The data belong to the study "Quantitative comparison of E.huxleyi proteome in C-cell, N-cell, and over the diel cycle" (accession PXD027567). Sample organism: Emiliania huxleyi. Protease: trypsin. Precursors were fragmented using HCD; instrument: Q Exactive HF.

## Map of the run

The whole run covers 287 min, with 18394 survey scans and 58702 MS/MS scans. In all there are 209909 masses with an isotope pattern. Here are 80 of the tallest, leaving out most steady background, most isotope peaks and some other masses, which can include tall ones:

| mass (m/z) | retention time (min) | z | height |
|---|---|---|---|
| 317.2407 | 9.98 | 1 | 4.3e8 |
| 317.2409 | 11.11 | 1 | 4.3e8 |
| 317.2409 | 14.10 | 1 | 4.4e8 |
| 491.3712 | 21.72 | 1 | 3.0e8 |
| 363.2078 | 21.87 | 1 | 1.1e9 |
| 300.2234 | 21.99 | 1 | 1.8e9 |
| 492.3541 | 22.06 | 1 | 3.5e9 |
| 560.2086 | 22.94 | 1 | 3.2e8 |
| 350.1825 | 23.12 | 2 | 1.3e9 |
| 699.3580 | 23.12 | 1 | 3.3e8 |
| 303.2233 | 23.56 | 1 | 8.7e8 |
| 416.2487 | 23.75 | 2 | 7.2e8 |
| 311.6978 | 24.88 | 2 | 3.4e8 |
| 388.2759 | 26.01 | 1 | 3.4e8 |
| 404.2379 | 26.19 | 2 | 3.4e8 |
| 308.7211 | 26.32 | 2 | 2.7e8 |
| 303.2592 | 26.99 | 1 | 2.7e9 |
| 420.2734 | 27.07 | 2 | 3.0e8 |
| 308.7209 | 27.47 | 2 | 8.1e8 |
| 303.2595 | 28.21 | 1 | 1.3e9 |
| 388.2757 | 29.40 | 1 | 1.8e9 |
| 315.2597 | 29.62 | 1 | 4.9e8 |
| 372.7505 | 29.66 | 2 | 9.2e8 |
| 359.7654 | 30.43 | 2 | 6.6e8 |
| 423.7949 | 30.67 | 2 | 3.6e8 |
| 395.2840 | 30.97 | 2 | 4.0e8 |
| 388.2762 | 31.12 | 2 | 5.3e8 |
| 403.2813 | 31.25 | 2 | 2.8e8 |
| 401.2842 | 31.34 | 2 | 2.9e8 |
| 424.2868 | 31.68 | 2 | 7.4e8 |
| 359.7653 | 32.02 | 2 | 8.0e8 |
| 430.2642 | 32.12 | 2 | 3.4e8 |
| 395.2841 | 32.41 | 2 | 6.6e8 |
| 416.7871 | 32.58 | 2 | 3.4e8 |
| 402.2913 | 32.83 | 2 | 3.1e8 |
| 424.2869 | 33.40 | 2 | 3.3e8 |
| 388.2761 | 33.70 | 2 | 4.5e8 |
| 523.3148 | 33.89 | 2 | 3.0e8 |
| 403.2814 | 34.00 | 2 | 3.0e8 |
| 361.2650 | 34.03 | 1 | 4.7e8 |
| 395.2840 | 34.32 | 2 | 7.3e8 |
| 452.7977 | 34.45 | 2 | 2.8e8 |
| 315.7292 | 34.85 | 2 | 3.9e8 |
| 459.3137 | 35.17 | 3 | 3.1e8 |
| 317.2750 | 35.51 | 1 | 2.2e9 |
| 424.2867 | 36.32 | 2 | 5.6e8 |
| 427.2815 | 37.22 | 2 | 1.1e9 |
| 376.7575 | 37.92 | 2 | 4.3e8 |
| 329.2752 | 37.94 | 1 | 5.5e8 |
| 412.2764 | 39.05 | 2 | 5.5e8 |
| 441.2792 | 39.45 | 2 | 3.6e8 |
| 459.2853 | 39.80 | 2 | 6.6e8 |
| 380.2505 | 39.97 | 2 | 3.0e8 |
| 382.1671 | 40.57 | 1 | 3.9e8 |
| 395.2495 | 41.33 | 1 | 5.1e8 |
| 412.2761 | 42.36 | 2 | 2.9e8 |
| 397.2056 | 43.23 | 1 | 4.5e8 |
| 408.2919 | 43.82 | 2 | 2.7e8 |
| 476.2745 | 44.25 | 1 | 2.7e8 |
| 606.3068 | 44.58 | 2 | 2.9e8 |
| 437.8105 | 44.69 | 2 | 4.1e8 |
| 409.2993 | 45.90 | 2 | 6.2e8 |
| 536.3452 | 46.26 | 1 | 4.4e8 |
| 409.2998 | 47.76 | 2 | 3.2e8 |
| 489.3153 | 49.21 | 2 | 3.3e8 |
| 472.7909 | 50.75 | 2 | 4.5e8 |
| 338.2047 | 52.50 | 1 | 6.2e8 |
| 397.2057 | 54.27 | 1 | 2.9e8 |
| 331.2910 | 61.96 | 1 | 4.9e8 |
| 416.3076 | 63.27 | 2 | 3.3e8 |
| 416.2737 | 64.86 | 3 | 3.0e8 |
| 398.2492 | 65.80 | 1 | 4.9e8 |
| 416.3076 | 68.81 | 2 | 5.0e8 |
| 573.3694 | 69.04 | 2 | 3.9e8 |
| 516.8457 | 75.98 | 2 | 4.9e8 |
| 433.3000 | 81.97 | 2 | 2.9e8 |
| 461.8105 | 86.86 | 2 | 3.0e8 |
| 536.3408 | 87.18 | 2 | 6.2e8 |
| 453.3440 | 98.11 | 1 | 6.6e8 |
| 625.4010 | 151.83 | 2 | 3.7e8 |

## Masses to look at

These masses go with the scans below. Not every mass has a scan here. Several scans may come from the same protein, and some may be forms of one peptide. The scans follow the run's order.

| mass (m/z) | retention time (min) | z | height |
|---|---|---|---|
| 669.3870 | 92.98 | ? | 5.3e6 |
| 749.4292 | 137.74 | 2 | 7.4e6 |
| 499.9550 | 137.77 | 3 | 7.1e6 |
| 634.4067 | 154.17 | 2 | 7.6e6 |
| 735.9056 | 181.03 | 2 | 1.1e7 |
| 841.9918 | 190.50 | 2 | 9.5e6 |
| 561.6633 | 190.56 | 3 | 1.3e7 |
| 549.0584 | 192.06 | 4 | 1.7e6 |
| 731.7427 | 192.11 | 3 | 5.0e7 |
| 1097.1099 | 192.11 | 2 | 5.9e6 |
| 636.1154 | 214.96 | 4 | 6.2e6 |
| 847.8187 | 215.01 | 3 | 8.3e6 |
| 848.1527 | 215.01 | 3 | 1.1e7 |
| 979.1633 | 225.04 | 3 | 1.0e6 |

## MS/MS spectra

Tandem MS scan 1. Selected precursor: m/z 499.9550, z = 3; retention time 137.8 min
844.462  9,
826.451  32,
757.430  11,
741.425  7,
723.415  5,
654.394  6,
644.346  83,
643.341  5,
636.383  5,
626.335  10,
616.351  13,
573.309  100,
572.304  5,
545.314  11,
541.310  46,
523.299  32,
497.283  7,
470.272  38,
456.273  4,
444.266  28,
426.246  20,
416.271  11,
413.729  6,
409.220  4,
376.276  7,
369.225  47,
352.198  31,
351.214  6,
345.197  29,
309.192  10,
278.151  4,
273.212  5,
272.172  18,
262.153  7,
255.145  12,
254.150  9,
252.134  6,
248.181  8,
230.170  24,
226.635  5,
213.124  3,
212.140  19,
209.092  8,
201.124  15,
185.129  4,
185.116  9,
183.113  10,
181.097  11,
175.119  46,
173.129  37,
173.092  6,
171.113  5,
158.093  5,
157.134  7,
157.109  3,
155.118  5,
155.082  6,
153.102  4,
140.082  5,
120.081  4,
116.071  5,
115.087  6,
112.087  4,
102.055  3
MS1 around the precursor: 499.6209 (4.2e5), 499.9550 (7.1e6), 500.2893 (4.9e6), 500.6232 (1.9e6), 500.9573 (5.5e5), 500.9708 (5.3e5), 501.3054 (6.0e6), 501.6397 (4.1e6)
Assignments:
- 102.06: immonium E
- 112.09: immonium R-NH3
- 155.08: int AT-H2O
- 157.11: y1-H2O
- 157.13: int AL-CO
- 158.09: y1-NH3
- 173.09: int AT
- 173.13: int LS-CO
- 175.12: y1
- 183.11: int LS-H2O
- 185.12: y3^2
- 185.13: int AL
- 201.12: int LS
- 226.64: y4-H2O^2
- 230.17: cleaved tag
- 255.15: y2-NH3
- 262.15: y5-H2O^2
- 272.17: y2
- 345.20: b1
- 351.21: y3-H2O
- 352.20: y3-NH3
- 369.23: y3
- 416.27: a2
- 444.27: b2
- 470.27: y4
- 523.30: y5-H2O
- 541.31: y5
- 545.31: a3
- 573.31: b3
- 616.35: a4
- 626.34: b4-H2O
- 636.38: y6-H2O
- 644.35: b4
- 654.39: y6
- 723.42: y7-H2O
- 741.43: y7
- 757.43: b5
- 826.45: b6-H2O
- 844.46: b6
Peptide: [TMT6plex]-DVEALSLATPPR, probability 0.99
From: Photosystem II extrinsic protein V (psbV, Q4G368)

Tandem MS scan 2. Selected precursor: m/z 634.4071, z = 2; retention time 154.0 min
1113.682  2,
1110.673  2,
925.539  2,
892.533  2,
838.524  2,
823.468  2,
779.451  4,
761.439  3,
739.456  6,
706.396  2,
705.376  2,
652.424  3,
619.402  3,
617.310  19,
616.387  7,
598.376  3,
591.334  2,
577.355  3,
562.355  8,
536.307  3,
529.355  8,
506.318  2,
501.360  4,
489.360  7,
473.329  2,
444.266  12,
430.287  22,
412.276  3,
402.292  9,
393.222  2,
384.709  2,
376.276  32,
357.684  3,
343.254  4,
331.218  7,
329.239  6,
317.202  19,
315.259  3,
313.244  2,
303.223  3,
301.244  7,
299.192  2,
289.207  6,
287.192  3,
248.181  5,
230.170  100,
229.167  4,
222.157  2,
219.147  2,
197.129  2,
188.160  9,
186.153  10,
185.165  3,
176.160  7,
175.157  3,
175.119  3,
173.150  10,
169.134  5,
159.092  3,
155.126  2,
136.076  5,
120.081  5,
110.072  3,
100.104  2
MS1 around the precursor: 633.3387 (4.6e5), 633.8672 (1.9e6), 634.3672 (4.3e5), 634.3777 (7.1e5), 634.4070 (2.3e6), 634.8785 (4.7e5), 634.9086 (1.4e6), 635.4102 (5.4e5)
Assignments:
- 136.08: immonium Y
- 230.17: cleaved tag
- 289.21: a1
- 317.20: b1
- 376.28: y1
- 402.29: a2
- 412.28: b2-H2O
- 430.29: b2
- 489.36: y2
- 501.36: a3
- 529.36: b3
- 598.38: b4-H2O
- 616.39: b4
- 652.42: y3
- 739.46: y4
- 761.44: b5-H2O
- 779.45: b5
- 838.52: y5
- 892.53: b6
Peptide: [TMT6plex]-SLVSYLK[TMT6plex], probability 0.99
From: Photosystem II extrinsic protein V (psbV, Q4G368)

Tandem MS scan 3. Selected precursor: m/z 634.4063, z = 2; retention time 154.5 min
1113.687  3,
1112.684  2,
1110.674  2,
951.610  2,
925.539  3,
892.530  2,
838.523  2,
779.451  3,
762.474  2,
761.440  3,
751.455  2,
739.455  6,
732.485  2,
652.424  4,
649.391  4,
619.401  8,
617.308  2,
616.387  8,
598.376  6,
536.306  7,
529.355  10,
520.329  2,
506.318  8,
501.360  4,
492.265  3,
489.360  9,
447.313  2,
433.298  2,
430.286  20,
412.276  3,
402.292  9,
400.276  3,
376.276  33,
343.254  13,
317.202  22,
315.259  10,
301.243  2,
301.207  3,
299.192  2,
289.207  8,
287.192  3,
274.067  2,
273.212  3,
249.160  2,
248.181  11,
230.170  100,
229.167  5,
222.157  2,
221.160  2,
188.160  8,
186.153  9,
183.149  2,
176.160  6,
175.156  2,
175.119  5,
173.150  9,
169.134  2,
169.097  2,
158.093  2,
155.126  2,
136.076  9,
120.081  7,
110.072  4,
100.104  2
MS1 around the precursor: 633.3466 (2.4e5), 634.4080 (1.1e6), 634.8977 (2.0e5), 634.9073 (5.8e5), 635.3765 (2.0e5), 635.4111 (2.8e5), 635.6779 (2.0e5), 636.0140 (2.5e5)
The same precursor as scan 2. Shared peaks include that scan's b4, b5, b6, y1, y2, y3, y4 and y5.
Assignments:
- 136.08: immonium Y
- 230.17: cleaved tag
- 289.21: a1
- 317.20: b1
- 376.28: y1
- 402.29: a2
- 412.28: b2-H2O
- 430.29: b2
- 489.36: y2
- 501.36: a3
- 529.36: b3
- 598.38: b4-H2O
- 616.39: b4
- 652.42: y3
- 739.46: y4
- 751.46: a5
- 761.44: b5-H2O
- 779.45: b5
- 838.52: y5
- 892.53: b6
- 951.61: y6
Peptide: [TMT6plex]-SLVSYLK[TMT6plex], probability 0.99
From: Photosystem II extrinsic protein V (psbV, Q4G368)

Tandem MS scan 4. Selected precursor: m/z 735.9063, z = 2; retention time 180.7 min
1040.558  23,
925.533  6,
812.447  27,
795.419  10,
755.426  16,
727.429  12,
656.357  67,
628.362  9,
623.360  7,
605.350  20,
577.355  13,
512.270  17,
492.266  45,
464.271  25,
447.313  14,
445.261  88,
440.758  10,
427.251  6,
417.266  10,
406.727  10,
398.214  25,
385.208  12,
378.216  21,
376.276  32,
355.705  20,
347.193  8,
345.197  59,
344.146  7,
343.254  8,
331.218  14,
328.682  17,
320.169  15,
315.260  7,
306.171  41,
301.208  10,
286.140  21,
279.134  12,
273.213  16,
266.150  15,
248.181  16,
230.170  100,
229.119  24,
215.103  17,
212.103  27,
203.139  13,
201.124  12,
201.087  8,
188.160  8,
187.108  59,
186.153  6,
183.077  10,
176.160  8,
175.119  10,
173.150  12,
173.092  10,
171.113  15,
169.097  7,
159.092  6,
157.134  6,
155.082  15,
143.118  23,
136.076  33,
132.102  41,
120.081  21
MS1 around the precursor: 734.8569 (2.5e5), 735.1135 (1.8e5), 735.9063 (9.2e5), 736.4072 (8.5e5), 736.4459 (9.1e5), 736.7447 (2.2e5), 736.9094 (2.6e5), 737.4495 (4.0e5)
Assignments:
- 132.10: y1
- 203.14: y2
- 230.17: cleaved tag
- 286.14: int GLD
- 331.22: b1
- 344.15: int DVE
- 385.21: int VGLD
- 417.27: a2
- 427.25: b2-H2O
- 445.26: b2
- 628.36: a4
- 656.36: b4
- 727.43: a5
- 755.43: b5
- 795.42: b6-NH3
- 812.45: b6
- 925.53: b7
- 1040.56: b8
Peptide: [TMT6plex]-TNPNVGLDVEAL, probability 0.99
From: Photosystem II extrinsic protein V (psbV, Q4G368)

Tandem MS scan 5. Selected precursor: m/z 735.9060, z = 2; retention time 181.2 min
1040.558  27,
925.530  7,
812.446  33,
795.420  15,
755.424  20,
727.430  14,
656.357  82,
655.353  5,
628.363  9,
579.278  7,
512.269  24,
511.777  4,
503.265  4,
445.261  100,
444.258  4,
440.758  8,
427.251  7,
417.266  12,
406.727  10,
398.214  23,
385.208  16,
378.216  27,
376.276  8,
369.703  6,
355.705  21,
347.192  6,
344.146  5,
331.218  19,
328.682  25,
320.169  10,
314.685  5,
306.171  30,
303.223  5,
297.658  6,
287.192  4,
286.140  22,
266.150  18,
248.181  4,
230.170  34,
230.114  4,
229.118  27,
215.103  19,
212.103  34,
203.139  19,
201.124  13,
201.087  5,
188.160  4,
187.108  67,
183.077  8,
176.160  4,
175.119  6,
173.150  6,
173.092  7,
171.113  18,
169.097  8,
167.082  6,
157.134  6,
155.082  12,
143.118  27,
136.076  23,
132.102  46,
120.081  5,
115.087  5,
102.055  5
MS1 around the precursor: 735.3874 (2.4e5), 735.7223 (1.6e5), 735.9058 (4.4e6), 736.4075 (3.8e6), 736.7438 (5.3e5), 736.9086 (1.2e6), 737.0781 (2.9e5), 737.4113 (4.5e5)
Same precursor as scan 4. The peaks in common include scan 4's b2, b4, b5, b6, b7, b8, y1 and y2.
Assignments:
- 102.06: immonium E
- 132.10: y1
- 203.14: y2
- 230.17: cleaved tag
- 286.14: int GLD
- 303.22: a1
- 331.22: b1
- 344.15: int DVE
- 385.21: int VGLD
- 417.27: a2
- 427.25: b2-H2O
- 445.26: b2
- 628.36: a4
- 656.36: b4
- 727.43: a5
- 755.42: b5
- 795.42: b6-NH3
- 812.45: b6
- 925.53: b7
- 1040.56: b8
Peptide: [TMT6plex]-TNPNVGLDVEAL, probability 0.99
From: Photosystem II extrinsic protein V (psbV, Q4G368)

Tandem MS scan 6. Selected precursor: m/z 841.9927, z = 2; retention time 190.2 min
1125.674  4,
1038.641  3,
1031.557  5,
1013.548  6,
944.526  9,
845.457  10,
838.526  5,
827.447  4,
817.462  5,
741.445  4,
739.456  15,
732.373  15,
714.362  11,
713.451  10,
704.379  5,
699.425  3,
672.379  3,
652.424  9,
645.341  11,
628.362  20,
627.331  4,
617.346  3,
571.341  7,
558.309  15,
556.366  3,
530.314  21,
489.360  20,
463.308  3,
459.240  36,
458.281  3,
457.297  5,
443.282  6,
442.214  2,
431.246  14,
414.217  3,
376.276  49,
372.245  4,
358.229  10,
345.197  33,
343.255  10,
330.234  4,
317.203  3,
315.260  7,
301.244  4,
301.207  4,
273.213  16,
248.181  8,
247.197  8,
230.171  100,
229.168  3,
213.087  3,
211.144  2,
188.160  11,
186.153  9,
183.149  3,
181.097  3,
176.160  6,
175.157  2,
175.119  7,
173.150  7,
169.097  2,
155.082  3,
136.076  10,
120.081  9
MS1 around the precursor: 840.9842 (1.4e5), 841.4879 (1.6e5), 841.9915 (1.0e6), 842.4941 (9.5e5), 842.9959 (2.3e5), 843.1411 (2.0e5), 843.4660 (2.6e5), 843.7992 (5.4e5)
Compared with scan 2, this peptide measures about 415.17 Da heavier. Shared peaks include scan 2's y1, y2, y3, y4 and y5. Shifted by that mass: that scan's b1 to 732.37 (b5 here), b2 to 845.46 (b6 here), b3 to 944.53 (b7 here), b4 to 1031.56 (b8 here).
Assignments:
- 136.08: immonium Y
- 230.17: cleaved tag
- 317.20: a1
- 345.20: b1
- 376.28: y1
- 431.25: a2
- 442.21: b2-NH3
- 459.24: b2
- 489.36: y2
- 530.31: a3
- 558.31: b3
- 617.35: a4
- 627.33: b4-H2O
- 645.34: b4
- 652.42: y3
- 704.38: a5
- 714.36: b5-H2O
- 732.37: b5
- 739.46: y4
- 817.46: a6
- 827.45: b6-H2O
- 838.53: y5
- 845.46: b6
- 944.53: b7
- 1013.55: b8-H2O
- 1031.56: b8
- 1038.64: y7
- 1125.67: y8
Peptide: [TMT6plex]-DNVSSLVSYLK[TMT6plex], probability 0.99
From: Photosystem II extrinsic protein V (psbV, Q4G368)

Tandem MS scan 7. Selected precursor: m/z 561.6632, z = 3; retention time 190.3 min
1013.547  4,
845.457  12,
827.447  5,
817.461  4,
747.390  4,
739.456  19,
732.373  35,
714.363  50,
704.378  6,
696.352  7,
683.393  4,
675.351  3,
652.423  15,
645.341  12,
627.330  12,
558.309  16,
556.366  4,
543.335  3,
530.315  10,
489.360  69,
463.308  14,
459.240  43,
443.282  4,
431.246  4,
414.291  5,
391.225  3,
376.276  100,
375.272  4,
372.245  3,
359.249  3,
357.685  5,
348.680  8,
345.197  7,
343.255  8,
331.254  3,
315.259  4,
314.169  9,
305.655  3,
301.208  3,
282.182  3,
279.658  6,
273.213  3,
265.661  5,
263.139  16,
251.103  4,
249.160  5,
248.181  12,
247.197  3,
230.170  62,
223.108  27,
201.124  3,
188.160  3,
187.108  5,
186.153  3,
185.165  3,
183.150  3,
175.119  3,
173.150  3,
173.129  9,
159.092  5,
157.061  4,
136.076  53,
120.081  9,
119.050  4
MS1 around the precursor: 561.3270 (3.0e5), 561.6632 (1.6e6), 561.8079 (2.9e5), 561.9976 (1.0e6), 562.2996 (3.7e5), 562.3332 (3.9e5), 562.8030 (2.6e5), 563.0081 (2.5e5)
The same neutral mass as scan 6, at another charge and at about the same time. Shared peaks include scan 6's b3, b4, b5, b6, y1, y2, y3 and y4.
Assignments:
- 136.08: immonium Y
- 173.13: int SL-CO
- 187.11: int VS
- 201.12: int SL
- 223.11: int SY-CO
- 230.17: cleaved tag
- 251.10: int SY
- 345.20: b1
- 359.25: y1-NH3
- 376.28: y1
- 431.25: a2
- 459.24: b2
- 489.36: y2
- 530.32: a3
- 558.31: b3
- 627.33: b4-H2O
- 645.34: b4
- 652.42: y3
- 704.38: a5
- 714.36: b5-H2O
- 732.37: b5
- 739.46: y4
- 817.46: a6
- 827.45: b6-H2O
- 845.46: b6
- 1013.55: b8-H2O
Peptide: [TMT6plex]-DNVSSLVSYLK[TMT6plex], probability 0.99
From: Photosystem II extrinsic protein V (psbV, Q4G368)

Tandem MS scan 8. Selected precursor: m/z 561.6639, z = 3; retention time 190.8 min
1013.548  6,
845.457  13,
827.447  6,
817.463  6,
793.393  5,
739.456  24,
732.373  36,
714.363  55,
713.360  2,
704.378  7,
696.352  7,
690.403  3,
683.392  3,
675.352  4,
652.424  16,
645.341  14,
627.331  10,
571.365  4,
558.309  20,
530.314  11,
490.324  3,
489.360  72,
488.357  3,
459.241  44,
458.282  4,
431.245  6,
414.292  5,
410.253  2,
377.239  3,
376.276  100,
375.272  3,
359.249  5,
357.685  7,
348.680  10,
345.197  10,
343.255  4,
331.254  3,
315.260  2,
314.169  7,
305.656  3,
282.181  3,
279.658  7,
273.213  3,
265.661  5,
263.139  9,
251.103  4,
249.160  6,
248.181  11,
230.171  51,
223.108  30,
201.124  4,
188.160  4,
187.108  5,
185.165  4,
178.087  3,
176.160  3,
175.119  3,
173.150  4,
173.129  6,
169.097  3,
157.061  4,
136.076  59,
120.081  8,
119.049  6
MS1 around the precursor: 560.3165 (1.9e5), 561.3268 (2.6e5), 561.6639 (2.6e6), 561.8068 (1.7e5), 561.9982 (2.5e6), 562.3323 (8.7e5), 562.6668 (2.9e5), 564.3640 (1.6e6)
Same neutral mass as scan 6, in a different charge state. Recurring here: scan 6's b3, b4, b5, b6, y1, y2, y3 and y4.
Assignments:
- 136.08: immonium Y
- 169.10: int VS-H2O
- 173.13: int SL-CO
- 187.11: int VS
- 201.12: int SL
- 223.11: int SY-CO
- 230.17: cleaved tag
- 251.10: int SY
- 345.20: b1
- 359.25: y1-NH3
- 376.28: y1
- 431.25: a2
- 459.24: b2
- 489.36: y2
- 530.31: a3
- 558.31: b3
- 627.33: b4-H2O
- 645.34: b4
- 652.42: y3
- 704.38: a5
- 714.36: b5-H2O
- 732.37: b5
- 739.46: y4
- 817.46: a6
- 827.45: b6-H2O
- 845.46: b6
- 1013.55: b8-H2O
Peptide: [TMT6plex]-DNVSSLVSYLK[TMT6plex], probability 0.99
From: Photosystem II extrinsic protein V (psbV, Q4G368)

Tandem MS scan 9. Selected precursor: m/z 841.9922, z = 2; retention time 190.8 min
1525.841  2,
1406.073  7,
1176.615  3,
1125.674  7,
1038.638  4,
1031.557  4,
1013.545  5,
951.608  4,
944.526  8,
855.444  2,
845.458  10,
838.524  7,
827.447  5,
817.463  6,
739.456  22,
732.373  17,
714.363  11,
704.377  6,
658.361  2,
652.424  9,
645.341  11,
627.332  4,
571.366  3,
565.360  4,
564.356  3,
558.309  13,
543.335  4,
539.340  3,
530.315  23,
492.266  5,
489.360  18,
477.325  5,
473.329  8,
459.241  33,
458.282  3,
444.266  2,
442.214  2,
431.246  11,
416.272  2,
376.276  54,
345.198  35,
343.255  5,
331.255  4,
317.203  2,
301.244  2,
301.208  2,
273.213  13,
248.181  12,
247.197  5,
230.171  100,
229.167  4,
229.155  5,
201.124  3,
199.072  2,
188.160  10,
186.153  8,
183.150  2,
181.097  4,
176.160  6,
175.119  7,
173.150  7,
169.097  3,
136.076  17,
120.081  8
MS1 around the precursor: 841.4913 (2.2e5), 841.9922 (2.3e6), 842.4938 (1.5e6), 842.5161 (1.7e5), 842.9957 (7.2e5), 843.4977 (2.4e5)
The same neutral mass as scan 8, at another charge and at about the same time. The peaks in common include scan 8's b3, b4, b5, b6, y1, y2, y3 and y4.
Assignments:
- 136.08: immonium Y
- 201.12: int SL
- 230.17: cleaved tag
- 317.20: a1
- 345.20: b1
- 376.28: y1
- 431.25: a2
- 442.21: b2-NH3
- 459.24: b2
- 489.36: y2
- 530.32: a3
- 558.31: b3
- 627.33: b4-H2O
- 645.34: b4
- 652.42: y3
- 704.38: a5
- 714.36: b5-H2O
- 732.37: b5
- 739.46: y4
- 817.46: a6
- 827.45: b6-H2O
- 838.52: y5
- 845.46: b6
- 944.53: b7
- 951.61: y6
- 1013.55: b8-H2O
- 1031.56: b8
- 1038.64: y7
- 1125.67: y8
- 1176.62: b9-H2O
Peptide: [TMT6plex]-DNVSSLVSYLK[TMT6plex], probability 0.99
From: Photosystem II extrinsic protein V (psbV, Q4G368)

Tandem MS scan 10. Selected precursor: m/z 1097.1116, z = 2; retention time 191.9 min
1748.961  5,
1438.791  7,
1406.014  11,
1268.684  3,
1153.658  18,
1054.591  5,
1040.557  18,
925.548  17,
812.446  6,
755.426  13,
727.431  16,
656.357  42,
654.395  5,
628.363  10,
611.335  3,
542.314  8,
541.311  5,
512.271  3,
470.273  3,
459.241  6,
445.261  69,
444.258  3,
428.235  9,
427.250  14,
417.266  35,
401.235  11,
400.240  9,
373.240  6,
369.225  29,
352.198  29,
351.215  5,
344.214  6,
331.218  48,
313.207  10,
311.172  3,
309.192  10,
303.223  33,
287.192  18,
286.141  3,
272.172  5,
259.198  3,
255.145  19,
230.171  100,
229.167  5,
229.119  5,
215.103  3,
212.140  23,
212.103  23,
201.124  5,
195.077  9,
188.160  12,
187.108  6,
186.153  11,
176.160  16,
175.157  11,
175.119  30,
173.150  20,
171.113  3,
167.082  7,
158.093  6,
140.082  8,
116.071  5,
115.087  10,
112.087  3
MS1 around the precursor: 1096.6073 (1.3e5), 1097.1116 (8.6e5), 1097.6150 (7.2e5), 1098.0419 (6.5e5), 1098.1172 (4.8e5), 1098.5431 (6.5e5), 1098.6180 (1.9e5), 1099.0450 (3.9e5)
Against scan 1, the neutral mass is about 695.37 Da heavier. Recurring here: that scan's y1, y2, y3, y4, y5 and y6. Moved by the same mass: scan 1's b1 to 1040.56 (b8 here).
Assignments:
- 112.09: immonium R-NH3
- 158.09: y1-NH3
- 171.11: int GL
- 175.12: y1
- 187.11: int DV-CO
- 201.12: int LS
- 212.10: int NP
- 215.10: int DV
- 229.12: int LD
- 230.17: cleaved tag
- 255.15: y2-NH3
- 272.17: y2
- 286.14: int GLD
- 303.22: a1
- 311.17: int PNV
- 331.22: b1
- 351.22: y3-H2O
- 352.20: y3-NH3
- 369.23: y3
- 417.27: a2
- 427.25: b2-H2O
- 428.24: b2-NH3
- 445.26: b2
- 470.27: y4
- 541.31: y5
- 542.31: b3
- 628.36: a4
- 654.40: y6
- 656.36: b4
- 727.43: a5
- 755.43: b5
- 812.45: b6
- 1040.56: b8
- 1054.59: y10
- 1153.66: y11
- 1438.79: y14
- 1748.96: y17
Peptide: [TMT6plex]-TNPNVGLDVEALSLATPPR, probability 0.99
From: Photosystem II extrinsic protein V (psbV, Q4G368)

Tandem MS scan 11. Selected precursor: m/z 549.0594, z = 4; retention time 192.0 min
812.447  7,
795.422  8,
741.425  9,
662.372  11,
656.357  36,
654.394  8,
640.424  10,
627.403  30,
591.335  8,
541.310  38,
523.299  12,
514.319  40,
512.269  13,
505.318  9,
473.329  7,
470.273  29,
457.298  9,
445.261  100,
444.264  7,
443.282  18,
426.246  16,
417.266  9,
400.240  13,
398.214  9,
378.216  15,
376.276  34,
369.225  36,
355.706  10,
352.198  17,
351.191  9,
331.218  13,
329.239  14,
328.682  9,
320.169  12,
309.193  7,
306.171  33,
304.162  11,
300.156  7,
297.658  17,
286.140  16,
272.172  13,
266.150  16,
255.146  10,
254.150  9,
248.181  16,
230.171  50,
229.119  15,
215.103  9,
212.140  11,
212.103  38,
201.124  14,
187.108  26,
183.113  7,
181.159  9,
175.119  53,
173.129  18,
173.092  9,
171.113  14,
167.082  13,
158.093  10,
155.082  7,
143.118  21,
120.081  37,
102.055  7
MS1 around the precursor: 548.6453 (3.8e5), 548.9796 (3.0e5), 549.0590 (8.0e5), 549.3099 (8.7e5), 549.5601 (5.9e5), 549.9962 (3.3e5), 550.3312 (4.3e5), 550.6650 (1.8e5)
Same neutral mass as scan 10, in a different charge state and at about the same time. Recurring here: that scan's b4, b6, y1, y2, y3, y4, y5 and y6.
Assignments:
- 102.06: immonium E
- 158.09: y1-NH3
- 175.12: y1
- 230.17: cleaved tag
- 255.15: y2-NH3
- 272.17: y2
- 286.14: int GLD
- 300.16: int VEA
- 331.22: b1
- 352.20: y3-NH3
- 369.23: y3
- 417.27: a2
- 445.26: b2
- 470.27: y4
- 514.32: a3
- 523.30: y5-H2O
- 541.31: y5
- 654.39: y6
- 656.36: b4
- 741.43: y7
- 795.42: b6-NH3
- 812.45: b6
Peptide: [TMT6plex]-TNPNVGLDVEALSLATPPR, probability 0.99
From: Photosystem II extrinsic protein V (psbV, Q4G368)

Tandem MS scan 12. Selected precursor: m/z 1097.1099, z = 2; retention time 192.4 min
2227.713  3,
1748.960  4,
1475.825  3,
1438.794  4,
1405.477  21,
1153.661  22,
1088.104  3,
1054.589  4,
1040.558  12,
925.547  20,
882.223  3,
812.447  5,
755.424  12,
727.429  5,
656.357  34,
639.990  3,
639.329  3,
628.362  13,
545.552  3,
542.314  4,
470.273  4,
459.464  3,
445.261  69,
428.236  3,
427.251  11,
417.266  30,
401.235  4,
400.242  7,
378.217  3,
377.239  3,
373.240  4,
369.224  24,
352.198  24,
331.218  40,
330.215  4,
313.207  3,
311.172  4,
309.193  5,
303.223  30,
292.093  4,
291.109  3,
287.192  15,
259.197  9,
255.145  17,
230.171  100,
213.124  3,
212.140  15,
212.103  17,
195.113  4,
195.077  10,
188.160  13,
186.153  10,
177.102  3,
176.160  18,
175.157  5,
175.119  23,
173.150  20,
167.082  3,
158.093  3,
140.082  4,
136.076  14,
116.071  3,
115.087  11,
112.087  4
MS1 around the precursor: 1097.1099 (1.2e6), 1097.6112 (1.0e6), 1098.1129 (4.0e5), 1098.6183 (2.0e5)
The same neutral mass as scan 11, in a different charge state and at about the same time. Recurring here: scan 11's b1, b2, b4, b6, y1, y3 and y4.
Assignments:
- 112.09: immonium R-NH3
- 158.09: y1-NH3
- 175.12: y1
- 195.11: int PP
- 212.10: int NP
- 230.17: cleaved tag
- 255.15: y2-NH3
- 303.22: a1
- 311.17: int PNV
- 331.22: b1
- 352.20: y3-NH3
- 369.22: y3
- 417.27: a2
- 427.25: b2-H2O
- 428.24: b2-NH3
- 445.26: b2
- 470.27: y4
- 542.31: b3
- 628.36: a4
- 639.33: b4-NH3
- 656.36: b4
- 727.43: a5
- 755.42: b5
- 812.45: b6
- 1040.56: b8
- 1054.59: y10
- 1088.10: prec-H2O^2
- 1153.66: y11
- 1438.79: y14
- 1748.96: y17
Peptide: [TMT6plex]-TNPNVGLDVEALSLATPPR, probability 0.99
From: Photosystem II extrinsic protein V (psbV, Q4G368)

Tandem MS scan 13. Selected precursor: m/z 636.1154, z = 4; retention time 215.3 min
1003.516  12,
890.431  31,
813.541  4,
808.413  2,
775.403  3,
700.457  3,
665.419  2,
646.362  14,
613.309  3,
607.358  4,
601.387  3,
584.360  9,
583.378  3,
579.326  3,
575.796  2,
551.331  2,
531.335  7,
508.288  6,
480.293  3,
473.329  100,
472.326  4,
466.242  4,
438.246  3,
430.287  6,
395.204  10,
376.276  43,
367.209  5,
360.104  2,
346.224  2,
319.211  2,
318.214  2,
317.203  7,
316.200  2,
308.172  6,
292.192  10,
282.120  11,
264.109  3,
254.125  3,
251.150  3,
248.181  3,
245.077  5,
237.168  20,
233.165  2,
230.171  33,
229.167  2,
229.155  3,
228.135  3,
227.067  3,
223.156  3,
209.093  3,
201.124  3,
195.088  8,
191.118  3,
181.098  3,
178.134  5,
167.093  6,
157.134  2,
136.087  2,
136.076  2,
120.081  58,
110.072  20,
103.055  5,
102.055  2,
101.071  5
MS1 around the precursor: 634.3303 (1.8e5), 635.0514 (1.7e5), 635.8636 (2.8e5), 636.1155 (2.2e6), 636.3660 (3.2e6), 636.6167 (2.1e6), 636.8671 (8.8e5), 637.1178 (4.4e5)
Assignments:
- 101.07: immonium Q
- 102.06: immonium E
- 110.07: immonium H
- 120.08: immonium F
- 167.09: int GH-CO
- 195.09: int GH
- 201.12: int IS
- 223.16: int HI-CO
- 227.07: int DE-H2O
- 228.14: int VQ
- 230.17: cleaved tag
- 237.17: y2^2
- 245.08: int DE
- 251.15: int HI
- 264.11: int SGH-H2O
- 282.12: int SGH
- 308.17: int GHI
- 317.20: b1
- 360.10: int DED
- 376.28: y1
- 395.20: int ISGH
- 430.29: b2
- 473.33: y2
- 531.34: b3
- 583.38: y3-H2O
- 584.36: y3-NH3
- 601.39: y3
- 646.36: b4
- 700.46: y4
- 775.40: b5
- 808.41: b13^2
- 813.54: y5
- 890.43: b6
- 1003.52: b7
Peptide: [TMT6plex]-SLTDEDLFAISGHILVQPK[TMT6plex], probability 0.99
From: Photosystem II extrinsic protein V (psbV, Q4G368)

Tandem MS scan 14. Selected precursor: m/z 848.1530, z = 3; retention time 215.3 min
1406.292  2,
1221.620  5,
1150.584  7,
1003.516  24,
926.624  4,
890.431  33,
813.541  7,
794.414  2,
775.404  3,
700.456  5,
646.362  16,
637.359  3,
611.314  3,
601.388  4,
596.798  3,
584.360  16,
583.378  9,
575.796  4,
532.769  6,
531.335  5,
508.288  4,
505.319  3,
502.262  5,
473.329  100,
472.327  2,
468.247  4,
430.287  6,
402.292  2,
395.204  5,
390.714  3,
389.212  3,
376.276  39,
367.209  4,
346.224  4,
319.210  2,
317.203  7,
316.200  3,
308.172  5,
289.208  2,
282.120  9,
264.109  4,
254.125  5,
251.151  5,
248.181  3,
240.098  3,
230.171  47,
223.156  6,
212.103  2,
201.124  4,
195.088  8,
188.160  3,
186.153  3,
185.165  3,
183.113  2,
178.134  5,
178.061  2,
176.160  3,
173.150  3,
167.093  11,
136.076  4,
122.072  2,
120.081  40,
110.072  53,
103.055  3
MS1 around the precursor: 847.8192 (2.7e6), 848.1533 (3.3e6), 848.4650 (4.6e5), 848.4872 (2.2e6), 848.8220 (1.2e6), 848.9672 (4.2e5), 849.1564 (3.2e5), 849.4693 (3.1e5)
Assignments:
- 110.07: immonium H
- 120.08: immonium F
- 167.09: int GH-CO
- 183.11: int IS-H2O
- 195.09: int GH
- 201.12: int IS
- 223.16: int HI-CO
- 230.17: cleaved tag
- 251.15: int HI
- 264.11: int SGH-H2O
- 282.12: int SGH
- 289.21: a1
- 308.17: int GHI
- 317.20: b1
- 376.28: y1
- 395.20: int ISGH
- 402.29: a2
- 430.29: b2
- 473.33: y2
- 531.34: b3
- 583.38: y3-H2O
- 584.36: y3-NH3
- 601.39: y3
- 646.36: b4
- 700.46: y4
- 775.40: b5
- 813.54: y5
- 890.43: b6
- 926.62: y6
- 1003.52: b7
- 1150.58: b8
- 1221.62: b9
Peptide: [TMT6plex]-SLTDEDLFAISGHILVQPK[TMT6plex] as its M+1 isotope, probability 0.99
From: Photosystem II extrinsic protein V (psbV, Q4G368)

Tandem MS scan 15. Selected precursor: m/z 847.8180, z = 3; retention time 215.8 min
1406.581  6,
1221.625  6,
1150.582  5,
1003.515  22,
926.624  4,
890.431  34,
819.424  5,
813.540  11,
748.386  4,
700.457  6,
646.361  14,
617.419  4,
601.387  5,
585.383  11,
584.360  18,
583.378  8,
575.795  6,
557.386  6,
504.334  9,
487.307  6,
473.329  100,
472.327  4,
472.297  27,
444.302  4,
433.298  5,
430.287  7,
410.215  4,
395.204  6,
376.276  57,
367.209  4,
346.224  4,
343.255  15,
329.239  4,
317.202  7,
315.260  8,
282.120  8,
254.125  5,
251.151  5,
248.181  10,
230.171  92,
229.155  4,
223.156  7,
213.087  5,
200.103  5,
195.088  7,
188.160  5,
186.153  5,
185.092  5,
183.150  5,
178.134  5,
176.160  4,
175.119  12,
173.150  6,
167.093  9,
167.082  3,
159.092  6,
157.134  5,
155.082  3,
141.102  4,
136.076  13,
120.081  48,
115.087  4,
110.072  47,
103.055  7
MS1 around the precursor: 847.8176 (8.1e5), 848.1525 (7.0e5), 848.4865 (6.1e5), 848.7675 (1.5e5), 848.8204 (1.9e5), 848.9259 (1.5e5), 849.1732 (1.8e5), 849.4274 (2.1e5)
The same neutral mass as scan 13, at another charge. The peaks in common include that scan's b4, b6, b7, y1, y2, y3, y4 and y5.
Assignments:
- 110.07: immonium H
- 120.08: immonium F
- 167.09: int GH-CO
- 195.09: int GH
- 223.16: int HI-CO
- 230.17: cleaved tag
- 251.15: int HI
- 282.12: int SGH
- 317.20: b1
- 376.28: y1
- 395.20: int ISGH
- 430.29: b2
- 473.33: y2
- 583.38: y3-H2O
- 584.36: y3-NH3
- 601.39: y3
- 646.36: b4
- 700.46: y4
- 813.54: y5
- 890.43: b6
- 926.62: y6
- 1003.52: b7
- 1150.58: b8
- 1221.63: b9
Peptide: [TMT6plex]-SLTDEDLFAISGHILVQPK[TMT6plex], probability 0.99
From: Photosystem II extrinsic protein V (psbV, Q4G368)

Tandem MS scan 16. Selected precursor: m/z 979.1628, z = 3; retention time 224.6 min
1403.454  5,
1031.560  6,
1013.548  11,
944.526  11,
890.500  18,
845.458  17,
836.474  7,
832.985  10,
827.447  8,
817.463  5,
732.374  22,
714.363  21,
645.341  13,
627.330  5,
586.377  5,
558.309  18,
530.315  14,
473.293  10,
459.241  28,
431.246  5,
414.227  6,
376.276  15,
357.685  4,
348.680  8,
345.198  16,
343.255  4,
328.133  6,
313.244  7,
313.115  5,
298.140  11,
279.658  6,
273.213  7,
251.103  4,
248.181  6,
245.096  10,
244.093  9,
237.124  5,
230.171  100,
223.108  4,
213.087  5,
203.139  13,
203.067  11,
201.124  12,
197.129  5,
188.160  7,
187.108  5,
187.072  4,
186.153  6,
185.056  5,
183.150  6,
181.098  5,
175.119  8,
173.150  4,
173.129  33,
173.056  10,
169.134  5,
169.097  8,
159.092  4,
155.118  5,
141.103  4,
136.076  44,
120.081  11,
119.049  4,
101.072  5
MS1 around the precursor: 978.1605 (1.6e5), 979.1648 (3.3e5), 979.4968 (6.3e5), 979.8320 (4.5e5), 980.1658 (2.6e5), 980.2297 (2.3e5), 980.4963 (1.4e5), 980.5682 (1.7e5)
Compared with scan 6, this peptide measures about 1252.50 Da heavier. Recurring here: scan 6's b1, b2, b3, b4, b5, b6, b7 and b8.
Assignments:
- 136.08: immonium Y
- 203.14: y2
- 230.17: cleaved tag
- 244.09: int DGA
- 345.20: b1
- 431.25: a2
- 459.24: b2
- 530.32: a3
- 558.31: b3
- 586.38: int LK[TMT6plex]D
- 627.33: b4-H2O
- 645.34: b4
- 714.36: b5-H2O
- 732.37: b5
- 817.46: a6
- 827.45: b6-H2O
- 832.99: b11^2
- 845.46: b6
- 890.50: b12^2
- 944.53: b7
- 1013.55: b8-H2O
- 1031.56: b8
Peptide: [TMT6plex]-DNVSSLVSYLK[TMT6plex]DPM[Oxidation]TYDGADSIA, probability 0.95
From: Photosystem II extrinsic protein V (psbV, Q4G368)

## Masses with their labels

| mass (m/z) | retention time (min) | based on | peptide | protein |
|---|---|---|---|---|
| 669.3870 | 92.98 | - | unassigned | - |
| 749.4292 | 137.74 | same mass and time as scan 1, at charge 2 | [TMT6plex]-DVEALSLATPPR | psbV |
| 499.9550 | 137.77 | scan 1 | [TMT6plex]-DVEALSLATPPR | psbV |
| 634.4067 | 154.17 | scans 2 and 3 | [TMT6plex]-SLVSYLK[TMT6plex] | psbV |
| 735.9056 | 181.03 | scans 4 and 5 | [TMT6plex]-TNPNVGLDVEAL | psbV |
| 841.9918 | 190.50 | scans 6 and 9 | [TMT6plex]-DNVSSLVSYLK[TMT6plex] | psbV |
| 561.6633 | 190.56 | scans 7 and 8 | [TMT6plex]-DNVSSLVSYLK[TMT6plex] | psbV |
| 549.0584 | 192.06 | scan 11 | [TMT6plex]-TNPNVGLDVEALSLATPPR | psbV |
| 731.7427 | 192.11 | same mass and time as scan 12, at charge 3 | [TMT6plex]-TNPNVGLDVEALSLATPPR | psbV |
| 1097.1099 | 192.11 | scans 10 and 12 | [TMT6plex]-TNPNVGLDVEALSLATPPR | psbV |
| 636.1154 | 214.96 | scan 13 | [TMT6plex]-SLTDEDLFAISGHILVQPK[TMT6plex] | psbV |
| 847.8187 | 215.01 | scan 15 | [TMT6plex]-SLTDEDLFAISGHILVQPK[TMT6plex] | psbV |
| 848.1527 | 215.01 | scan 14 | [TMT6plex]-SLTDEDLFAISGHILVQPK[TMT6plex] as its M+1 isotope | psbV |
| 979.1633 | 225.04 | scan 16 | [TMT6plex]-DNVSSLVSYLK[TMT6plex]DPM[Oxidation]TYDGADSIA | psbV |

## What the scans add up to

- Scans 1, 2, 3, 4, 5, 6, 7, 8, 9, 10, 11, 12, 13, 14, 15 and 16: 7 peptides of Photosystem II extrinsic protein V (psbV, Q4G368). These scans cover residues 75-116 and 133-151 of its 164 residues.